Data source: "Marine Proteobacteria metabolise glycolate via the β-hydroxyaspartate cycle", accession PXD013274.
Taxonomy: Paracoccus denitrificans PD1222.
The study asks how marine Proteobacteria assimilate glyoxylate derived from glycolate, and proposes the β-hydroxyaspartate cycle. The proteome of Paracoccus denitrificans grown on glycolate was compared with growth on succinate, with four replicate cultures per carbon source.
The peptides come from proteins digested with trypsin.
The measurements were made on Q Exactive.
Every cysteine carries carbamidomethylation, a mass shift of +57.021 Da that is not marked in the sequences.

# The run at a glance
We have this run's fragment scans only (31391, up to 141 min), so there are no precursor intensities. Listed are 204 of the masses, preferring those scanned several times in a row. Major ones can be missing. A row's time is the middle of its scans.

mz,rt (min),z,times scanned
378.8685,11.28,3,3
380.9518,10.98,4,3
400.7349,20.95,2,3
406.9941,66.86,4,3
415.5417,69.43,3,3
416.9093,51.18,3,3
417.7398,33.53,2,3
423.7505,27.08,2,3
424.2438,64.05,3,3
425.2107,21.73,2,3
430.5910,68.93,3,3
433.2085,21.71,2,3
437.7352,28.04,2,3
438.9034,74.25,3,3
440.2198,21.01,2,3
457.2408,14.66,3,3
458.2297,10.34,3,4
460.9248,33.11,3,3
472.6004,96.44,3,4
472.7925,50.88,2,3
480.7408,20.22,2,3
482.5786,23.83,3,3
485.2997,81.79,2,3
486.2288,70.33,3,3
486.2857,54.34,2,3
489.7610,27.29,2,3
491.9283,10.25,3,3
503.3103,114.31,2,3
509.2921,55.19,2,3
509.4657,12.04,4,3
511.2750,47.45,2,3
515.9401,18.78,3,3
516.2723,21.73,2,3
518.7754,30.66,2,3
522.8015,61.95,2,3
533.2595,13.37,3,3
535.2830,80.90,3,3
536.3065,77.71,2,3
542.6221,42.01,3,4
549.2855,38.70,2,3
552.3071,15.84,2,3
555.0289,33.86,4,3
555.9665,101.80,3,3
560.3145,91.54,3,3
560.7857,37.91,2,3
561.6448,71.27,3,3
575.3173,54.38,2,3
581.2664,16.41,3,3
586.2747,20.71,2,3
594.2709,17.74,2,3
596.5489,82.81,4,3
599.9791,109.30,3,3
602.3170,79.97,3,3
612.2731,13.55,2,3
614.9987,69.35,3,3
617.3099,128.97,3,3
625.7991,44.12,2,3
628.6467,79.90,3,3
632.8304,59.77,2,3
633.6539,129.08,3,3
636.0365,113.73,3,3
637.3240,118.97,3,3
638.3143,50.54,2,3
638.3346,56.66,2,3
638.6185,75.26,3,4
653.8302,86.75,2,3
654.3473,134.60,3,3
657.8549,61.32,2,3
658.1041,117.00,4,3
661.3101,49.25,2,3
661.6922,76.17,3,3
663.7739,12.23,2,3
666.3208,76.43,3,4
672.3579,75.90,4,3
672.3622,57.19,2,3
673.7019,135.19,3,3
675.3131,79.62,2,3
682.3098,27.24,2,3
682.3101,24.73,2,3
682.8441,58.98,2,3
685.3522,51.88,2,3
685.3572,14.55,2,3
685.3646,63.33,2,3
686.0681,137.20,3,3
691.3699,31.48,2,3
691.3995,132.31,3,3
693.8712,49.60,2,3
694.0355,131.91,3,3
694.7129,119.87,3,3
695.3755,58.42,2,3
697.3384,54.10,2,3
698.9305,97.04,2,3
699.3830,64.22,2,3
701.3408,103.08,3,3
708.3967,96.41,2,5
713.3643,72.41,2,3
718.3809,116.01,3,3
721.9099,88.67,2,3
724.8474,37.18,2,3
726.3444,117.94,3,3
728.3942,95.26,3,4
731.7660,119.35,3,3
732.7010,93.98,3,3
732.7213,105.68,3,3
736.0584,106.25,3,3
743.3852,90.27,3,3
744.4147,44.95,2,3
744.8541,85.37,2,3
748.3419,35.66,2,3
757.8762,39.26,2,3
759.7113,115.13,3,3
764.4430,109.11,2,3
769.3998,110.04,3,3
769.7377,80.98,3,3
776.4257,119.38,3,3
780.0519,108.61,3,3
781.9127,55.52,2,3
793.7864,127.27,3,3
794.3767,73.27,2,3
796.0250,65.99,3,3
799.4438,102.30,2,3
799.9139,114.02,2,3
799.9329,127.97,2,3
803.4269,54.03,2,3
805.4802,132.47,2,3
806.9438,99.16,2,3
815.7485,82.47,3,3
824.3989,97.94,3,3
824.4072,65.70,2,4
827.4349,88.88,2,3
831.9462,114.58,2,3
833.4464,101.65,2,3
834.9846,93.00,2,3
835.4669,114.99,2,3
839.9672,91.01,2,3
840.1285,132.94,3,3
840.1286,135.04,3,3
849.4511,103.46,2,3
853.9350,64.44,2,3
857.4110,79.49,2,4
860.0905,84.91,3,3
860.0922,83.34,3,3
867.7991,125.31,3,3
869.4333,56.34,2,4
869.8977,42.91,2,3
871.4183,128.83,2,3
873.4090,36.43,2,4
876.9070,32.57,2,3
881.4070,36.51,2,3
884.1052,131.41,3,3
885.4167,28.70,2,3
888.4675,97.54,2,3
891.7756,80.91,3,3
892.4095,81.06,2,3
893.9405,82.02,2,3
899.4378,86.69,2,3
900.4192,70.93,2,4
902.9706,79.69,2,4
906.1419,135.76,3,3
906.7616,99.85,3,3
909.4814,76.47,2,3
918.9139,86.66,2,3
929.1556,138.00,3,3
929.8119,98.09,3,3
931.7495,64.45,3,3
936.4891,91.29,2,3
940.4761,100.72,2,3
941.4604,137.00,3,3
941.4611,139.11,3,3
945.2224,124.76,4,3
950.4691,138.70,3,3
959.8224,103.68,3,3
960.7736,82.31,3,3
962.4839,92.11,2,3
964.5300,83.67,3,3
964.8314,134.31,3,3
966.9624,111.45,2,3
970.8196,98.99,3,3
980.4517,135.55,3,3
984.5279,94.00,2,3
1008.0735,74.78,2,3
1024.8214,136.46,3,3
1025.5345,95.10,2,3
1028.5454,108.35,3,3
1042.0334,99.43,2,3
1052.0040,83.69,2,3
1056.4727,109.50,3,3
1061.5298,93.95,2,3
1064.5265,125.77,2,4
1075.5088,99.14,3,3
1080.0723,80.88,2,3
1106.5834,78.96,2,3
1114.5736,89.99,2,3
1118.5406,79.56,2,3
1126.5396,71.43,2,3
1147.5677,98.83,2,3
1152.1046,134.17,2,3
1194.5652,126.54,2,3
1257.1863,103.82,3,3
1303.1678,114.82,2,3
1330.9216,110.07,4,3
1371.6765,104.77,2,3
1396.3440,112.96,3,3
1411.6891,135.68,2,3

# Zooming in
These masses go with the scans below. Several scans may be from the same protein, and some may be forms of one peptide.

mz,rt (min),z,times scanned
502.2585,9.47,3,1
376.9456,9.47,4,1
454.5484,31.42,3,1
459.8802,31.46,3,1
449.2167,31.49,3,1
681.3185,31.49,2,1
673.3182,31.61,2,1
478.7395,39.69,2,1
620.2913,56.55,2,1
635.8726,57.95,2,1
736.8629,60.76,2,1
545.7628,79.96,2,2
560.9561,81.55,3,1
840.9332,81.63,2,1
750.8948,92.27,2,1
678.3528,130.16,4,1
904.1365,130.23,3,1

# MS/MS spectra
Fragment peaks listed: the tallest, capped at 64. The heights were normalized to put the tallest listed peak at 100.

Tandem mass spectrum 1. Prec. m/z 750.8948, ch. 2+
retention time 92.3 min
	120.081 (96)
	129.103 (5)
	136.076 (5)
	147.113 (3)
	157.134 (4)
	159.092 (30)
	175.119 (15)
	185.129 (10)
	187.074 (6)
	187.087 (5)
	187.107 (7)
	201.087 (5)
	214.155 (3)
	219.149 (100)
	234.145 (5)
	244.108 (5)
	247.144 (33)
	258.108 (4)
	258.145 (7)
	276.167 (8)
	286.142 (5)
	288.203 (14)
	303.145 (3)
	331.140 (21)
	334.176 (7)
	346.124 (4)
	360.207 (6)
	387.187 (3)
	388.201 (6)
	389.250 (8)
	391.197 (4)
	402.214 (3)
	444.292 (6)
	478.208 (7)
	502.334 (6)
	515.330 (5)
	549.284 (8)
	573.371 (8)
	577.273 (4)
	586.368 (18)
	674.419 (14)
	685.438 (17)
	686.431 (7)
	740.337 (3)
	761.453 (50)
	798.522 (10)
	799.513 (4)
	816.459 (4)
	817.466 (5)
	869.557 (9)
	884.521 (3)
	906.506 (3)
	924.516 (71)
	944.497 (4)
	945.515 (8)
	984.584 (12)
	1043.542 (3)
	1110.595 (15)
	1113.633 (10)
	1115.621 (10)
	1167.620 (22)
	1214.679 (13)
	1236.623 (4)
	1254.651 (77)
Annotated peaks: 219.15 is a(2); 120.08 is Imm-F; 1254.65 is y(11); 924.52 is y(8); 761.45 is y(7); 247.14 is b(2); 159.09 is Imm-W; 1167.62 is y(10); 331.14 is internal-SGW; 175.12 is y(1); 1110.60 is y(9); 674.42 is y(6); 185.13 is internal-AL; 549.28 is a(5); 573.37 is y(5); 276.17 is y(2); 389.25 is y(3); 187.11 is internal-VS; 334.18 is b(3); 502.33 is y(4); 136.08 is Imm-Y; 244.11 is internal-GW; 391.20 is b(4); 577.27 is b(5); 157.13 is internal-AL-28; 906.51 is y(8)-18; 740.34 is b(6)
Likeliest peptide: FVSGWYSTALLTR (confidence 0.99)
Source protein: 2-keto-myo-inositol dehydratase (Pden_1674, A1B2M7)

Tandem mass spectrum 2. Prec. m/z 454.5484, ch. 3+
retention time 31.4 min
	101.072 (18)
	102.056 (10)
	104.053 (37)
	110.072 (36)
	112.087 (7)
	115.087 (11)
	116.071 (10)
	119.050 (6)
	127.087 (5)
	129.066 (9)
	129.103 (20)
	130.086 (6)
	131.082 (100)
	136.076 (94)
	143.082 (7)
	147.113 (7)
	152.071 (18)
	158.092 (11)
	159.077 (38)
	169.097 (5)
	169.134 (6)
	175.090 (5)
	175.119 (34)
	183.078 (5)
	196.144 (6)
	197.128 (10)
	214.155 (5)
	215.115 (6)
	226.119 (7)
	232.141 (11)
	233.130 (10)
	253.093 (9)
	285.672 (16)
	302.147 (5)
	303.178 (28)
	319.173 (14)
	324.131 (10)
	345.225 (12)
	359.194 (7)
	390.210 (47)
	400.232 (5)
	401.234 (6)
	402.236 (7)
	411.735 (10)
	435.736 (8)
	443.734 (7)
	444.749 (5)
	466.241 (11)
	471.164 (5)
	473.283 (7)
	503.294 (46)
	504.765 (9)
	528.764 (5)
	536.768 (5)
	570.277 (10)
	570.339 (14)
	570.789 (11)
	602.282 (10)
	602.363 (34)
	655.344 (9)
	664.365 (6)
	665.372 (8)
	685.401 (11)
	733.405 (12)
Annotated peaks: 131.08 is a(2); 390.21 is y(4); 503.29 is y(5); 159.08 is b(2); 104.05 is Imm-M; 110.07 is Imm-H; 175.12 is y(1); 602.36 is y(6); 319.17 is y(3); 733.41 is y(7); 158.09 is y(1)-17; 232.14 is y(2); 602.28 is y(11)^2; 324.13 is internal-ADH; 253.09 is internal-DH; 435.74 is y(8)^2; 112.09 is Imm-R-17; 215.12 is y(2)-17; 471.16 is internal-M(ox)ADH; 302.15 is y(3)-17; 528.76 is y(10)^2
Likeliest peptide: SAM(ox)ADHMVIASGR (confidence 0.85); else SAMADHM(ox)VIASGR (confidence 0.15)
Source protein: Iojap-like protein (Pden_2518, A1B511)

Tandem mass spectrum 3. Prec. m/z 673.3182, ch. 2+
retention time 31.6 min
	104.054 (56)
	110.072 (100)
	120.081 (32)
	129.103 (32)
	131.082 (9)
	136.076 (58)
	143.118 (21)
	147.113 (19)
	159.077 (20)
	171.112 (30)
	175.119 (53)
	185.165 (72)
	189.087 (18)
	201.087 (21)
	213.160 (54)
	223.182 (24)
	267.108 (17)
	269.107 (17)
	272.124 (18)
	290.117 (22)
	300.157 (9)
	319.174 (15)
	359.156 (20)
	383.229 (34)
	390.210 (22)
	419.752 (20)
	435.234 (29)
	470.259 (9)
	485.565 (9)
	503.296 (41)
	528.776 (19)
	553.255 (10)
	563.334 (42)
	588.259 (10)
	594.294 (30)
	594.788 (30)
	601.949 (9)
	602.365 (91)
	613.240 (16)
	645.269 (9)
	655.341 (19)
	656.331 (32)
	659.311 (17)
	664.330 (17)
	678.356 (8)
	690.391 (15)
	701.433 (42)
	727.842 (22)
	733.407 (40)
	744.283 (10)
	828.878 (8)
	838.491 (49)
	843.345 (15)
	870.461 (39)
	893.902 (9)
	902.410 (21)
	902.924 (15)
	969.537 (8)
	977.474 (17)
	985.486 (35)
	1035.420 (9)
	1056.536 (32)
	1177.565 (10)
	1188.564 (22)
Relative to scan 2, the neutral mass is about 16.00 Da lighter. Recurring here: scan 2's b(2), y(1), y(3), y(4), y(5), y(6), y(7) and y(10)^2. Moved by the same mass, divided by the ion's charge: scan 2's y(11)^2 to 594.29.
Annotated peaks: 110.07 is Imm-H; 602.37 is y(6); 104.05 is Imm-M; 175.12 is y(1); 503.30 is y(5); 733.41 is y(7); 870.46 is y(8); 985.49 is y(9); 1056.54 is y(10); 594.29 is y(11)^2; 390.21 is y(4); 290.12 is b(3); 159.08 is b(2); 528.78 is y(10)^2; 613.24 is b(6); 843.35 is b(8); 319.17 is y(3); 744.28 is b(7); 131.08 is a(2)
Likeliest peptide: SAMADHMVIASGR (confidence 0.99)
Source protein: Iojap-like protein (Pden_2518, A1B511)
Probably mixed in: STTSMHVATALAR (2+, m/z 673.35): 189.09 is b(2); 645.27 is b(6); 701.43 is y(7); 838.49 is y(8); 969.54 is y(9)

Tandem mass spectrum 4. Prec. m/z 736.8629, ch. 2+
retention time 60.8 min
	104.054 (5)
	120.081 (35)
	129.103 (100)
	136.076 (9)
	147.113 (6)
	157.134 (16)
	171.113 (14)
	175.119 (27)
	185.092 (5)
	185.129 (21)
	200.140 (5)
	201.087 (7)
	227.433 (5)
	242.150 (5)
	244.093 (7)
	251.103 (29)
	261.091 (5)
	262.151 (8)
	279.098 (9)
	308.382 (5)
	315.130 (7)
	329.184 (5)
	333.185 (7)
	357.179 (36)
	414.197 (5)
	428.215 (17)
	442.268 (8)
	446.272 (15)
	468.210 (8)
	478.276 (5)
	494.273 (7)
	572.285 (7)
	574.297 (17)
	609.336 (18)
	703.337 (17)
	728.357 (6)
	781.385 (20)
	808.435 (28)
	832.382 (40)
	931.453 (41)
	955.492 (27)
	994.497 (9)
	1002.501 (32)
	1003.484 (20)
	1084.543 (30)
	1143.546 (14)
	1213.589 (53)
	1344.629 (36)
Annotated peaks: 1213.59 is y(10); 1344.63 is y(11); 120.08 is Imm-F; 1084.54 is y(9); 808.44 is y(7); 955.49 is y(8); 175.12 is y(1); 609.34 is y(5); 446.27 is y(4); 136.08 is Imm-Y; 262.15 is y(2); 333.19 is y(3); 728.36 is precursor-17^2; 104.05 is Imm-M
Likeliest peptide: KMEEFAQYLASR (confidence 0.99)
Source protein: 2-keto-myo-inositol dehydratase (Pden_1674, A1B2M7)
Probably mixed in: LGADLAVEEGAEAAR (2+, m/z 736.37): 171.11 is b(2); 242.15 is b(3); 357.18 is b(4); 574.30 is y(6); 703.34 is y(7); 832.38 is y(8); 931.45 is y(9)

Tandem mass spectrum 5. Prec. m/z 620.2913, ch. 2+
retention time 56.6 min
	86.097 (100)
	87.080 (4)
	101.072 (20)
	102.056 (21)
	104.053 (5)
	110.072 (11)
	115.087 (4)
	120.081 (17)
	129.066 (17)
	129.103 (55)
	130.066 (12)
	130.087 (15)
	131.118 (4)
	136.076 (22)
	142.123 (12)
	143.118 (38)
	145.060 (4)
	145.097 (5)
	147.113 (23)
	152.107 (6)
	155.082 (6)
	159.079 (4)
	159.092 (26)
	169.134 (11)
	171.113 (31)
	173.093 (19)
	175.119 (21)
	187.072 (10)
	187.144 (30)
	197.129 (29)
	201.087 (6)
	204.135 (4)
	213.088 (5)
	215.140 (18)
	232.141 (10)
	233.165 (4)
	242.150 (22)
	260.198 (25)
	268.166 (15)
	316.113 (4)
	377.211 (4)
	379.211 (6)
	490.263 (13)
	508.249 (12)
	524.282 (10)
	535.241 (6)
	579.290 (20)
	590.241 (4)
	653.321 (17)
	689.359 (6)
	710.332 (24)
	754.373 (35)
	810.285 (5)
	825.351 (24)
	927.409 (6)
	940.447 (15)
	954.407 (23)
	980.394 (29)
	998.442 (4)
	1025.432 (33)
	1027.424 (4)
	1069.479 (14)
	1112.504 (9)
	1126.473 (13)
Annotated peaks: 86.10 is Imm-L/I; 1025.43 is y(9); 187.14 is a(2); 197.13 is b(2)-18; 710.33 is y(6); 825.35 is y(7); 954.41 is y(8); 102.06 is Imm-E; 175.12 is y(1); 579.29 is y(5); 215.14 is b(2); 120.08 is Imm-F; 268.17 is b(3)-18; 1126.47 is y(10); 508.25 is y(4); 232.14 is y(2); 379.21 is y(3); 104.05 is Imm-M; 316.11 is internal-AED
Likeliest peptide: LTAEDMAEFGR (confidence 0.90)
Source protein: 2-keto-myo-inositol dehydratase (Pden_1674, A1B2M7)

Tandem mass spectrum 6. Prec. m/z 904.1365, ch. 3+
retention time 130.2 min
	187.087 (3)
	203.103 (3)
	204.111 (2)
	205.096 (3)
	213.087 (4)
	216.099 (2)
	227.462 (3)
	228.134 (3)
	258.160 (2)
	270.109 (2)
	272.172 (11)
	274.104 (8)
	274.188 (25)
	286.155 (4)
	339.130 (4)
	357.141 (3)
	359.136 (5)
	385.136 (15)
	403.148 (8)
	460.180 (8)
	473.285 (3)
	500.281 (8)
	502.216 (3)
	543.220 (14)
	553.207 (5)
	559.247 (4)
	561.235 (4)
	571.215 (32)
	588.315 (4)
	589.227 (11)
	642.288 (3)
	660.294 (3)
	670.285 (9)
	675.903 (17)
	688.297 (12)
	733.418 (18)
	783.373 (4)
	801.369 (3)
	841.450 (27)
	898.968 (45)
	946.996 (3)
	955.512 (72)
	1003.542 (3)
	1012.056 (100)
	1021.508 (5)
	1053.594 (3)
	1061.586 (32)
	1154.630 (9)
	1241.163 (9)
Annotated peaks: 1012.06 is y(17)^2; 955.51 is y(16)^2; 898.97 is y(15)^2; 1061.59 is y(18)^2; 571.22 is b(5)-18; 841.45 is y(14)^2; 274.19 is y(2); 733.42 is y(12)^2; 675.90 is y(11)^2; 385.14 is b(4)-18; 688.30 is b(6); 589.23 is b(5); 670.29 is b(6)-18; 1154.63 is y(19)^2; 274.10 is internal-TGD; 460.18 is internal-TGDW; 403.15 is b(4); 500.28 is y(4); 359.14 is internal-GDW; 783.37 is b(7)-18; 213.09 is b(2)-18; 561.24 is a(5); 286.16 is internal-WV; 1003.54 is y(17)-17^2; 801.37 is b(7); 947.00 is y(16)-17^2; 203.10 is a(2); 270.11 is b(3)-18; 258.16 is internal-WV-28
Likeliest peptide: ETGDWVLIDTDDVIVHVFRPEVR (confidence 0.90)
Source protein: Iojap-like protein (Pden_2518, A1B511)

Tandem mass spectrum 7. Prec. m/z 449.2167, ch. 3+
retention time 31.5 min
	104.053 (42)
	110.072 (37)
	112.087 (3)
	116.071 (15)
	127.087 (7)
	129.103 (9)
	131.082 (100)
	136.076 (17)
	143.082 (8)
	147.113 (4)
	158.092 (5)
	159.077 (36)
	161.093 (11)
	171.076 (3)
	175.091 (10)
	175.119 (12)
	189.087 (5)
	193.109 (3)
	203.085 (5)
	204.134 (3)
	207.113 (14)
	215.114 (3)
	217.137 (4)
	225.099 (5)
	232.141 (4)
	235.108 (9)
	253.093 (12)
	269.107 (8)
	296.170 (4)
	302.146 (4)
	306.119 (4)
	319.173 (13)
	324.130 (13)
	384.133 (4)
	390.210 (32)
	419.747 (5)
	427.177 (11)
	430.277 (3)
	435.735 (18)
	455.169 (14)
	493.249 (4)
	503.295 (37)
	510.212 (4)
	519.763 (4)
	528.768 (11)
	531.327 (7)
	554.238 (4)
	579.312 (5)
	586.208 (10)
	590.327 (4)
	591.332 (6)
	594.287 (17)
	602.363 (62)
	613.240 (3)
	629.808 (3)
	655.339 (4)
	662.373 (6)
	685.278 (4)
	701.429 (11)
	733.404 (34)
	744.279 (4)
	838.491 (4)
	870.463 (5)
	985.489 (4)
The same neutral mass as scan 3, in a different charge state and at about the same time. Recurring here: that scan's y(4), y(5), y(6), y(7), y(8), y(9), y(10)^2 and y(11)^2.
Annotated peaks: 131.08 is a(2); 602.36 is y(6); 104.05 is Imm-M; 110.07 is Imm-H; 503.30 is y(5); 159.08 is b(2); 733.40 is y(7); 390.21 is y(4); 435.74 is y(8)^2; 594.29 is y(11)^2; 455.17 is internal-MADH; 319.17 is y(3); 324.13 is internal-ADH; 253.09 is internal-DH; 175.12 is y(1); 528.77 is y(10)^2; 175.09 is internal-AM-28; 269.11 is internal-HM; 158.09 is y(1)-17; 870.46 is y(8); 203.09 is internal-AM; 225.10 is internal-DH-28; 302.15 is y(3)-17; 985.49 is y(9); 232.14 is y(2); 384.13 is internal-DHM; 493.25 is y(9)^2; 744.28 is b(7); 519.76 is y(10)-18^2; 613.24 is b(6); 112.09 is Imm-R-17; 629.81 is y(12)^2; 215.11 is y(2)-17
Likeliest peptide: SAMADHMVIASGR (confidence 0.99)
Source protein: Iojap-like protein (Pden_2518, A1B511)

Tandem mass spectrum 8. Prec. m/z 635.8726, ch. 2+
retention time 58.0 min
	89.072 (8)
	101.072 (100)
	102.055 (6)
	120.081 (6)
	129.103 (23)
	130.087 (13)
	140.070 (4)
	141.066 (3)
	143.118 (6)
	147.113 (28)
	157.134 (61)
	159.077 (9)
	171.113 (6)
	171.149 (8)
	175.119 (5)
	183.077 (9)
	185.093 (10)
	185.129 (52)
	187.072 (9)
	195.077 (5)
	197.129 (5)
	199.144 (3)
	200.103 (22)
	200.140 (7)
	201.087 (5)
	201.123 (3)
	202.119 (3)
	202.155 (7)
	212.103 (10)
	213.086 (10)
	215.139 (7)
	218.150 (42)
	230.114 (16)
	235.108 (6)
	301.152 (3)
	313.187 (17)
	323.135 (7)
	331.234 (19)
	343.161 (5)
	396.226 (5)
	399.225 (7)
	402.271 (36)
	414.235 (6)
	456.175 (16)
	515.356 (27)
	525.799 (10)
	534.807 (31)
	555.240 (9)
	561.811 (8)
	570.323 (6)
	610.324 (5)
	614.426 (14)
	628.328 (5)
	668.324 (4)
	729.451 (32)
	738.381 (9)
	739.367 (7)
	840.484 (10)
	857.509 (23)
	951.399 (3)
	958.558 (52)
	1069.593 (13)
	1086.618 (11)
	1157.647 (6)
Annotated peaks: 101.07 is Imm-Q; 157.13 is a(2); 185.13 is b(2); 958.56 is y(9); 218.15 is y(2); 402.27 is y(4); 729.45 is y(7); 534.81 is y(10)-18^2; 147.11 is y(1); 515.36 is y(5); 857.51 is y(8); 129.10 is y(1)-18; 200.10 is internal-AQ; 331.23 is y(3); 313.19 is b(3); 230.11 is internal-QT; 614.43 is y(6); 130.09 is y(1)-17; 1069.59 is y(10)-17; 1086.62 is y(10); 212.10 is internal-QT-18; 840.48 is y(8)-17; 738.38 is b(7)-18; 399.23 is internal-DVIA; 200.14 is y(2)-18; 739.37 is b(7)-17; 414.24 is b(4); 1157.65 is y(11); 570.32 is y(11)-18^2; 343.16 is internal-QDV; 396.23 is b(4)-18; 301.15 is internal-AQT; 202.12 is internal-QT-28; 201.12 is y(2)-17
Likeliest peptide: LAQTQDVIALAK (confidence 0.99)
Source protein: Thiosulfate-binding protein SoxY (Pden_4151, A1B9M1)

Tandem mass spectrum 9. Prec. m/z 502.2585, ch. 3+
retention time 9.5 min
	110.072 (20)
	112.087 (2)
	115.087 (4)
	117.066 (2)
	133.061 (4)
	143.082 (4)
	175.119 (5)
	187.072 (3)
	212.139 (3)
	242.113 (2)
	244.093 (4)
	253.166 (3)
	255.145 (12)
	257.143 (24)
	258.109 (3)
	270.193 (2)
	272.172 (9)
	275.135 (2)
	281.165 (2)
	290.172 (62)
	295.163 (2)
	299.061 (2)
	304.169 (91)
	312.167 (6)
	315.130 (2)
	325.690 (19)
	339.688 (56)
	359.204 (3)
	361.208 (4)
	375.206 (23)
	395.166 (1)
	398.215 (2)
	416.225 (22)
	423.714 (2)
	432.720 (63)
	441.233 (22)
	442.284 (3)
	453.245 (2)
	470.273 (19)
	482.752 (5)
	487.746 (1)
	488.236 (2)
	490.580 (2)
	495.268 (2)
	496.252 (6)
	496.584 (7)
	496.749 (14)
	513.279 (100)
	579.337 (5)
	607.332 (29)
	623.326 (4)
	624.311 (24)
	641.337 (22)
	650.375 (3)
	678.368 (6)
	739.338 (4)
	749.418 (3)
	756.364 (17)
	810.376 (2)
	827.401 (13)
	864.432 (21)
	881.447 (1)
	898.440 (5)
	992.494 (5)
Annotated peaks: 513.28 is y(5); 304.17 is b(5)^2; 432.72 is b(8)^2; 339.69 is b(6)^2; 607.33 is b(5); 624.31 is y(6)-17; 257.14 is y(5)^2; 375.21 is b(7)^2; 416.23 is y(4); 641.34 is y(6); 864.43 is b(8); 110.07 is Imm-H; 470.27 is b(4); 756.36 is y(7); 496.75 is b(9)^2; 827.40 is y(8); 255.15 is y(2)-17; 272.17 is y(2); 496.58 is precursor-17^3; 496.25 is precursor-18^3; 678.37 is b(6); 312.17 is y(6)-18^2; 992.49 is b(9); 898.44 is y(9); 175.12 is y(1); 579.34 is a(5); 244.09 is internal-DQ; 623.33 is y(6)-18; 143.08 is internal-AA; 739.34 is y(7)-17; 115.09 is internal-AA-28; 253.17 is b(2)-17; 187.07 is internal-AD; 258.11 is internal-AAD; 359.20 is y(3); 650.38 is a(6); 295.16 is b(5)-18^2; 810.38 is y(8)-17; 242.11 is internal-PGS; 488.24 is b(9)-17^2; 270.19 is b(2); 495.27 is y(5)-18; 112.09 is Imm-R-17; 398.22 is y(4)-18; 315.13 is internal-ADQ; 453.25 is b(4)-17; 423.71 is b(8)-18^2; 487.75 is b(9)-18^2; 395.17 is internal-HAAD
Likeliest peptide: LRAEHAADQPGSPR (confidence 0.99)
Source protein: Iojap-like protein (Pden_2518, A1B511)

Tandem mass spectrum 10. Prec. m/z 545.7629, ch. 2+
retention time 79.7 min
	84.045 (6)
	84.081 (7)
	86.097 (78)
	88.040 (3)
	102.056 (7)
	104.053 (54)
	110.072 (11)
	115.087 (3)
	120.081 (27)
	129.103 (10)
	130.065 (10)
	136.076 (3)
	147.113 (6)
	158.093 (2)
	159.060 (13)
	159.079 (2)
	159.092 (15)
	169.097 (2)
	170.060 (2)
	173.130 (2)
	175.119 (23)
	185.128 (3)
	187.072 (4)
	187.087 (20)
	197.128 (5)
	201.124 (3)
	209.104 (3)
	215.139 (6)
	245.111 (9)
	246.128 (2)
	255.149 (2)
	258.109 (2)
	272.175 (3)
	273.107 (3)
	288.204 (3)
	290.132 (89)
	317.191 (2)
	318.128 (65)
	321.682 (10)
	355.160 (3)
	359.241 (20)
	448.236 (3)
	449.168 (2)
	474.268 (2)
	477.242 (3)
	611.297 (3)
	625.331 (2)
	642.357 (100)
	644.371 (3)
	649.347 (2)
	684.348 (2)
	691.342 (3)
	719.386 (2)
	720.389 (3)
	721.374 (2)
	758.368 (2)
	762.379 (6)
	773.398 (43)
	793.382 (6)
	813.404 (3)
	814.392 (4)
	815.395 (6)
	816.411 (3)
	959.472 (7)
Annotated peaks: 642.36 is y(6); 290.13 is a(2); 86.10 is Imm-L/I; 318.13 is b(2); 104.05 is Imm-M; 773.40 is y(7); 175.12 is y(1); 359.24 is y(3); 159.09 is Imm-W; 321.68 is y(6)^2; 959.47 is y(8); 187.07 is internal-AD; 185.13 is internal-AL; 88.04 is Imm-D; 288.20 is y(2); 355.16 is internal-PADA; 625.33 is y(6)-17; 474.27 is y(4); 158.09 is y(1)-17; 449.17 is b(3); 169.10 is internal-PA; 258.11 is internal-ADA
Likeliest peptide: MWMPADALR (confidence 0.99)
Source protein: Iojap-like protein (Pden_2518, A1B511)

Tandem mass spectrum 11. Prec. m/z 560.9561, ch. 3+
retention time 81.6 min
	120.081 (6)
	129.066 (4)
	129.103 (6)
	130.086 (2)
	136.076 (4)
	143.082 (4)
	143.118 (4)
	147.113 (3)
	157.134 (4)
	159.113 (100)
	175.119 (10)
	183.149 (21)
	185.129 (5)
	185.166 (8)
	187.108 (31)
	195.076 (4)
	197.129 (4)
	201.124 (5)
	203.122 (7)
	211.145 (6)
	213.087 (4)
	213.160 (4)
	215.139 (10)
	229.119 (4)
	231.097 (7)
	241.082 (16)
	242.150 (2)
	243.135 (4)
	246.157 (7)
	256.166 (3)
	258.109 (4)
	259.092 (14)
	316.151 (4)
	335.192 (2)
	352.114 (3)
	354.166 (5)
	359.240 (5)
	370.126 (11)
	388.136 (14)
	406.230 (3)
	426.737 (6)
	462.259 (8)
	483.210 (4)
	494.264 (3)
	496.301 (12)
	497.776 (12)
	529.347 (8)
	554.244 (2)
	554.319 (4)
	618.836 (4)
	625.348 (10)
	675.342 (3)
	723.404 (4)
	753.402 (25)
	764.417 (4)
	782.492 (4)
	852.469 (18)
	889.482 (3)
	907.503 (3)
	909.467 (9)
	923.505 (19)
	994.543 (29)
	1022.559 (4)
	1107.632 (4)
Annotated peaks: 159.11 is a(2); 187.11 is b(2); 994.54 is y(9); 753.40 is y(6); 923.51 is y(8); 852.47 is y(7); 241.08 is internal-EE-18; 388.14 is internal-EEE; 259.09 is internal-EE; 497.78 is y(9)^2; 496.30 is y(4); 370.13 is internal-EEE-18; 625.35 is y(5); 215.14 is internal-EI-28; 175.12 is y(1); 462.26 is y(8)^2; 246.16 is y(2); 231.10 is internal-EE-28; 426.74 is y(7)^2; 359.24 is y(3); 185.13 is internal-IA; 201.12 is internal-VE-28; 554.32 is y(10)^2; 229.12 is internal-VE; 157.13 is internal-IA-28; 143.08 is internal-AA; 1107.63 is y(10); 243.14 is internal-EI; 618.84 is y(11)^2; 258.11 is internal-QE; 316.15 is b(3); 256.17 is internal-IAA; 242.15 is internal-AAV
Likeliest peptide: SVEEEIAAVQEHLAR (confidence 0.99)
Source protein: 2-keto-myo-inositol dehydratase (Pden_1674, A1B2M7)

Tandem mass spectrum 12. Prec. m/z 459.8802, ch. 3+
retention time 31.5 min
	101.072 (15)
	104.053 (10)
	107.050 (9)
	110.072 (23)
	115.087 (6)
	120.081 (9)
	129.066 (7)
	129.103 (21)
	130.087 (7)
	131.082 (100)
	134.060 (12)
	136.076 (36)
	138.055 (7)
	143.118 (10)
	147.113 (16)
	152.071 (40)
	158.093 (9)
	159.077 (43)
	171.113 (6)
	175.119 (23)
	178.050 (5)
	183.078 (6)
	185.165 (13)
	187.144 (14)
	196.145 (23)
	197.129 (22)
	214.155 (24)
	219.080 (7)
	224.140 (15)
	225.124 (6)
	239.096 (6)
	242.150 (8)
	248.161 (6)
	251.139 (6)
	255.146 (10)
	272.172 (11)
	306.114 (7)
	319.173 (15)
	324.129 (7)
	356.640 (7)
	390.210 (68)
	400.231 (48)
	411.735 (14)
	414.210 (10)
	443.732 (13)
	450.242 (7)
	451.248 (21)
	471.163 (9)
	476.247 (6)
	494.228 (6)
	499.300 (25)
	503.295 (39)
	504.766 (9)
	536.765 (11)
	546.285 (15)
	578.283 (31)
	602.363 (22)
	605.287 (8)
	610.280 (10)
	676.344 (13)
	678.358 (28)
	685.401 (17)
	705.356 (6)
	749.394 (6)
Against scan 2, the neutral mass is about 16.00 Da heavier. Recurring here: scan 2's b(2), y(1), y(3), y(4), y(5) and y(6). Moved by the same mass, divided by the ion's charge: scan 2's y(7) to 749.39, y(8)^2 to 443.73, y(10)^2 to 536.77, y(11)^2 to 610.28.
Annotated peaks: 131.08 is a(2); 390.21 is y(4); 159.08 is b(2); 503.30 is y(5); 578.28 is y(11)-64^2; 110.07 is Imm-H; 175.12 is y(1); 602.36 is y(6); 685.40 is y(7)-64; 319.17 is y(3); 411.74 is y(8)-64^2; 443.73 is y(8)^2; 536.77 is y(10)^2; 104.05 is Imm-M; 610.28 is y(11)^2; 504.77 is y(10)-64^2; 158.09 is y(1)-17; 324.13 is internal-ADH; 306.11 is b(3); 749.39 is y(7)
Likeliest peptide: SAM(ox)ADHM(ox)VIASGR (confidence 0.99)
Source protein: Iojap-like protein (Pden_2518, A1B511)

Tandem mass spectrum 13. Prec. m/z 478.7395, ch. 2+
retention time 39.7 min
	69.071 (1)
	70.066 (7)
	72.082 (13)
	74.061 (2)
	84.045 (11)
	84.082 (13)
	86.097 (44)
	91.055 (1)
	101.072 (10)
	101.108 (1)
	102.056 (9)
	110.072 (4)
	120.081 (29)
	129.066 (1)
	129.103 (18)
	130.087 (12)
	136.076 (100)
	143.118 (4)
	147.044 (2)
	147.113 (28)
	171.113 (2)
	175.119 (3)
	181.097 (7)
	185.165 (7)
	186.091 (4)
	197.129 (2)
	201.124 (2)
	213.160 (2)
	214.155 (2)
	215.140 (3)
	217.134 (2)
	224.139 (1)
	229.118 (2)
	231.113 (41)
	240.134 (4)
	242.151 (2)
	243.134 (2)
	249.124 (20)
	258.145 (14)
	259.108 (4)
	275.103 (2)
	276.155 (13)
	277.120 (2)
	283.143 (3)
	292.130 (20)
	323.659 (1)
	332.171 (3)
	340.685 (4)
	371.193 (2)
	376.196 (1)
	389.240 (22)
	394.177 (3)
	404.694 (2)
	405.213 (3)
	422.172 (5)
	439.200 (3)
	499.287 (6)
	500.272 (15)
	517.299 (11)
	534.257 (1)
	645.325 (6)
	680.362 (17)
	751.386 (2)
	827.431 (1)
Annotated peaks: 136.08 is Imm-Y; 86.10 is Imm-L/I; 120.08 is Imm-F; 147.11 is y(1); 389.24 is y(3); 292.13 is internal-YQ; 249.12 is a(2); 129.10 is y(1)-18; 680.36 is y(5); 500.27 is y(4)-17; 258.15 is y(2)-18; 84.08 is Imm-K-17; 276.16 is y(2); 130.09 is y(1)-17; 517.30 is y(4); 84.05 is Imm-E-18; 101.07 is Imm-Q; 102.06 is a(1); 499.29 is y(4)-18; 422.17 is b(3)-18; 259.11 is b(2)-18; 340.69 is y(5)^2; 332.17 is y(5)-17^2; 439.20 is internal-FYQ; 405.21 is y(6)-18^2; 215.14 is internal-LE-28; 243.13 is internal-LE; 371.19 is internal-QLE; 277.12 is b(2); 242.15 is internal-QL; 214.16 is internal-QL-28; 101.11 is Imm-K; 827.43 is y(6); 534.26 is internal-YQLE
Likeliest peptide: EFYQLEK (confidence 0.99)
Source protein: Iojap-like protein (Pden_2518, A1B511)

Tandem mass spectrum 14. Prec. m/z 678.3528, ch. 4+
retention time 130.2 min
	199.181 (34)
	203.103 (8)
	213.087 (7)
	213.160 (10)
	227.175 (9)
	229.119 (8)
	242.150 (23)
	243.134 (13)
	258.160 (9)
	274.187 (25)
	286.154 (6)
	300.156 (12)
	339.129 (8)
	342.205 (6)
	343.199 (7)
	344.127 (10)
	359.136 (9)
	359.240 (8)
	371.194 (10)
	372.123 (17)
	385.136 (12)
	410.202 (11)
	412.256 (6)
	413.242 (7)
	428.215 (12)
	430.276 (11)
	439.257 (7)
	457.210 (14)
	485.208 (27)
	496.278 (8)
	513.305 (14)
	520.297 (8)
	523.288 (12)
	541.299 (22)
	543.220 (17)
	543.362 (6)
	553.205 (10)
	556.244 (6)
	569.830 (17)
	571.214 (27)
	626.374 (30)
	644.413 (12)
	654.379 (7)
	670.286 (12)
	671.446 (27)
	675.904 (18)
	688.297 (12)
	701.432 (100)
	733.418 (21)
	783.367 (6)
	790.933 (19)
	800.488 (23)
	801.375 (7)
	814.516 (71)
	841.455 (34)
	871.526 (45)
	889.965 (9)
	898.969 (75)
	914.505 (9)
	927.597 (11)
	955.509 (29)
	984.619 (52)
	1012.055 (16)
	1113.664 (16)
Same neutral mass as scan 6, in a different charge state and at about the same time. Shared peaks include scan 6's b(7), y(2), y(11)^2, y(12)^2, y(14)^2, y(15)^2, y(16)^2 and y(17)^2.
Annotated peaks: 898.97 is y(15)^2; 841.46 is y(14)^2; 626.37 is y(10)^2; 955.51 is y(16)^2; 571.21 is b(5)-18; 274.19 is y(2); 733.42 is y(12)^2; 790.93 is y(13)^2; 675.90 is y(11)^2; 569.83 is y(9)^2; 1012.06 is y(17)^2; 385.14 is b(4)-18; 688.30 is b(6); 670.29 is b(6)-18; 889.97 is y(15)-18^2; 359.14 is internal-GDW; 203.10 is a(2); 520.30 is y(8)^2; 213.09 is b(2)-18; 801.38 is b(7); 342.21 is internal-LID; 783.37 is b(7)-18
Likeliest peptide: ETGDWVLIDTDDVIVHVFRPEVR (confidence 0.99)
Source protein: Iojap-like protein (Pden_2518, A1B511)
Probably mixed in: GALEGLIGTLAALR (2+, m/z 677.91): 242.15 is b(3); 359.24 is y(3); 371.19 is b(4); 428.22 is b(5); 430.28 is y(4); 541.30 is b(6); 543.36 is y(5); 644.41 is y(6); 654.38 is b(7); 701.43 is y(7); 814.52 is y(8); 927.60 is y(9); 984.62 is y(10); 1113.66 is y(11)

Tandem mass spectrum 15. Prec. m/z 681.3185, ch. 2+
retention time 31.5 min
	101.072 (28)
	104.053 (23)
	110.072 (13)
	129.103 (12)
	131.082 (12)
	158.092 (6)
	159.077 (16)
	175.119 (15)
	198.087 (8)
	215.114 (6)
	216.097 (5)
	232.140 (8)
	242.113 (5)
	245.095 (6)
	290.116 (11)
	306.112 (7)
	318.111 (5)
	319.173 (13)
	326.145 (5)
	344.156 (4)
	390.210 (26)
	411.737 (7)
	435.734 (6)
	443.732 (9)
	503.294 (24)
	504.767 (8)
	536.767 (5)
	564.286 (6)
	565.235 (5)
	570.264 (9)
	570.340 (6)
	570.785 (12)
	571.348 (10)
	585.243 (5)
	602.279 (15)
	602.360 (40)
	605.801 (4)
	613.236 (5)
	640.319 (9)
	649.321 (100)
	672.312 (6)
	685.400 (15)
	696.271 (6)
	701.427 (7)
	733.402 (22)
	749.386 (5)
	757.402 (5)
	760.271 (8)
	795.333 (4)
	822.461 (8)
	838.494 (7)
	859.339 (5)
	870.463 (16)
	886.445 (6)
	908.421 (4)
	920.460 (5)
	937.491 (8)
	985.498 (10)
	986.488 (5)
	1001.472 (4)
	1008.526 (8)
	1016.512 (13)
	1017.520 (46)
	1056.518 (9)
Same neutral mass as scan 2, at another charge and at about the same time. Recurring here: that scan's y(2), y(3), y(4), y(5), y(6), y(7), y(8)^2 and y(11)^2.
Annotated peaks: 649.32 is precursor-64^2; 602.36 is y(6); 390.21 is y(4); 503.29 is y(5); 104.05 is Imm-M; 733.40 is y(7); 870.46 is y(8); 159.08 is b(2); 175.12 is y(1); 602.28 is y(11)^2; 110.07 is Imm-H; 319.17 is y(3); 131.08 is a(2); 290.12 is internal-AM(ox)A; 985.50 is y(9); 1056.52 is y(10); 232.14 is y(2); 760.27 is b(7); 198.09 is internal-ASG-18; 306.11 is b(3); 215.11 is y(2)-17; 672.31 is precursor-18^2; 158.09 is y(1)-17; 435.73 is y(8)^2; 565.24 is b(6)-64; 216.10 is internal-ASG; 859.34 is b(8); 242.11 is b(3)-64
Likeliest peptide: SAM(ox)ADHMVIASGR (confidence 0.98)
Source protein: Iojap-like protein (Pden_2518, A1B511)

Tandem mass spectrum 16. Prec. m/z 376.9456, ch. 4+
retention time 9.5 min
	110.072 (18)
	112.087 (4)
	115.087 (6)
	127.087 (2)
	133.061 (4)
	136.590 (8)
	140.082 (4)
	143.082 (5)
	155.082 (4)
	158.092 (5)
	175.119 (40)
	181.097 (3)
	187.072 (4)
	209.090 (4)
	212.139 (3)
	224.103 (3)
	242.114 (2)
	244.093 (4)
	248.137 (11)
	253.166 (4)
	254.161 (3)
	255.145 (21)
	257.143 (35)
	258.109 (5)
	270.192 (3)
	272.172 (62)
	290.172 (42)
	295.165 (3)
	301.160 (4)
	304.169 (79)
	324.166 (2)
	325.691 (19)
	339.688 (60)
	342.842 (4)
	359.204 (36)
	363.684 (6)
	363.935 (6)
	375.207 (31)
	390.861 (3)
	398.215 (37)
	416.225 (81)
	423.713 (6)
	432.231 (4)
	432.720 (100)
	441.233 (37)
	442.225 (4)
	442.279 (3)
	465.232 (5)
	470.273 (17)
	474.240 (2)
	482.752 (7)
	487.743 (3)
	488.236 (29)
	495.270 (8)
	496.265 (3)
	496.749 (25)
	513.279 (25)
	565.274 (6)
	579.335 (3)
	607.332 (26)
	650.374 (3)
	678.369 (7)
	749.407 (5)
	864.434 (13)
The same neutral mass as scan 9, in a different charge state and at about the same time. The peaks in common include scan 9's b(8)^2, b(9)^2, y(1), y(2), y(3), y(4), y(5) and y(5)^2.
Annotated peaks: 432.72 is b(8)^2; 416.23 is y(4); 304.17 is b(5)^2; 272.17 is y(2); 339.69 is b(6)^2; 175.12 is y(1); 398.22 is y(4)-18; 359.20 is y(3); 257.14 is y(5)^2; 375.21 is b(7)^2; 488.24 is b(9)-17^2; 607.33 is b(5); 513.28 is y(5); 496.75 is b(9)^2; 255.15 is y(2)-17; 110.07 is Imm-H; 470.27 is b(4); 864.43 is b(8); 248.14 is y(5)-18^2; 136.59 is y(2)^2; 495.27 is y(5)-18; 678.37 is b(6); 423.71 is b(8)-18^2; 565.27 is b(11)-17^2; 115.09 is internal-AA-28; 749.41 is b(7); 158.09 is y(1)-17; 143.08 is internal-AA; 258.11 is internal-AAD; 112.09 is Imm-R-17; 155.08 is internal-PG; 253.17 is b(2)-17; 244.09 is internal-DQ; 187.07 is internal-AD; 579.34 is a(5); 487.74 is b(9)-18^2; 254.16 is y(2)-18; 270.19 is b(2); 650.37 is a(6); 442.28 is a(4); 224.10 is internal-PGS-18; 295.17 is b(5)-18^2; 242.11 is internal-PGS; 127.09 is b(2)-17^2
Likeliest peptide: LRAEHAADQPGSPR (confidence 0.99)
Source protein: Iojap-like protein (Pden_2518, A1B511)

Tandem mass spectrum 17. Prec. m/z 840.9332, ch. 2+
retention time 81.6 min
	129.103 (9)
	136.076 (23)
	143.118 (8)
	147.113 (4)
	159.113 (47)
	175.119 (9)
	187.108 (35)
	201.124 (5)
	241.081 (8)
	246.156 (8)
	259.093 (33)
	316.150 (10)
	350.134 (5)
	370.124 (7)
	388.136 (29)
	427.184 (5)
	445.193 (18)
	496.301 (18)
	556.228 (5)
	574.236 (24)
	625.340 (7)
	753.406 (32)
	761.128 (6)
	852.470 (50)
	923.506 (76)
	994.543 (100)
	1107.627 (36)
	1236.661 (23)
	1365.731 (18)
Same neutral mass as scan 11, in a different charge state and at about the same time. Shared peaks include that scan's y(2), y(4), y(5), y(6), y(7), y(8), y(9) and y(10).
Annotated peaks: 994.54 is y(9); 923.51 is y(8); 852.47 is y(7); 159.11 is a(2); 1107.63 is y(10); 187.11 is b(2); 259.09 is internal-EE; 753.41 is y(6); 388.14 is internal-EEE; 574.24 is b(5); 1236.66 is y(11); 445.19 is b(4); 496.30 is y(4); 316.15 is b(3); 175.12 is y(1); 241.08 is internal-EE-18; 246.16 is y(2); 370.12 is internal-EEE-18; 625.34 is y(5); 427.18 is b(4)-18; 556.23 is b(5)-18
Likeliest peptide: SVEEEIAAVQEHLAR (confidence 0.99)
Source protein: 2-keto-myo-inositol dehydratase (Pden_1674, A1B2M7)

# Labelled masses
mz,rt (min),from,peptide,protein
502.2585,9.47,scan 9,LRAEHAADQPGSPR,Iojap-like protein (A1B511)
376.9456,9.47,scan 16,LRAEHAADQPGSPR,Iojap-like protein (A1B511)
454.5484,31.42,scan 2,SAM(ox)ADHMVIASGR (site uncertain),Iojap-like protein (A1B511)
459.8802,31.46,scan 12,SAM(ox)ADHM(ox)VIASGR,Iojap-like protein (A1B511)
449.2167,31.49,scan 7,SAMADHMVIASGR,Iojap-like protein (A1B511)
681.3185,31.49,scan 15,SAM(ox)ADHMVIASGR,Iojap-like protein (A1B511)
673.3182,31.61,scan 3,SAMADHMVIASGR,Iojap-like protein (A1B511)
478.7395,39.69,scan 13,EFYQLEK,Iojap-like protein (A1B511)
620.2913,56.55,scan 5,LTAEDMAEFGR,2-keto-myo-inositol dehydratase (A1B2M7)
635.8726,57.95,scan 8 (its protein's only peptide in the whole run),LAQTQDVIALAK,Thiosulfate-binding protein SoxY (A1B9M1) (rests on one peptide)
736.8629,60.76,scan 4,KMEEFAQYLASR,2-keto-myo-inositol dehydratase (A1B2M7)
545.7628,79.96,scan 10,MWMPADALR,Iojap-like protein (A1B511)
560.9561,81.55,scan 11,SVEEEIAAVQEHLAR,2-keto-myo-inositol dehydratase (A1B2M7)
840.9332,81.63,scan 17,SVEEEIAAVQEHLAR,2-keto-myo-inositol dehydratase (A1B2M7)
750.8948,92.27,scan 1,FVSGWYSTALLTR,2-keto-myo-inositol dehydratase (A1B2M7)
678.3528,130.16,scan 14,ETGDWVLIDTDDVIVHVFRPEVR,Iojap-like protein (A1B511)
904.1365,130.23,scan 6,ETGDWVLIDTDDVIVHVFRPEVR,Iojap-like protein (A1B511)

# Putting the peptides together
- Scans 1, 4, 5, 11 and 17: 4 peptides of 2-keto-myo-inositol dehydratase (Pden_1674, A1B2M7). These scans cover residues 65-92 and 124-146 of its 298 residues.
- Scans 2, 3, 6, 7, 9, 10, 12, 13, 14, 15 and 16: 5 peptides of Iojap-like protein (Pden_2518, A1B511). These scans cover residues 9-21, 51-89 and 96-109 of its 110 residues.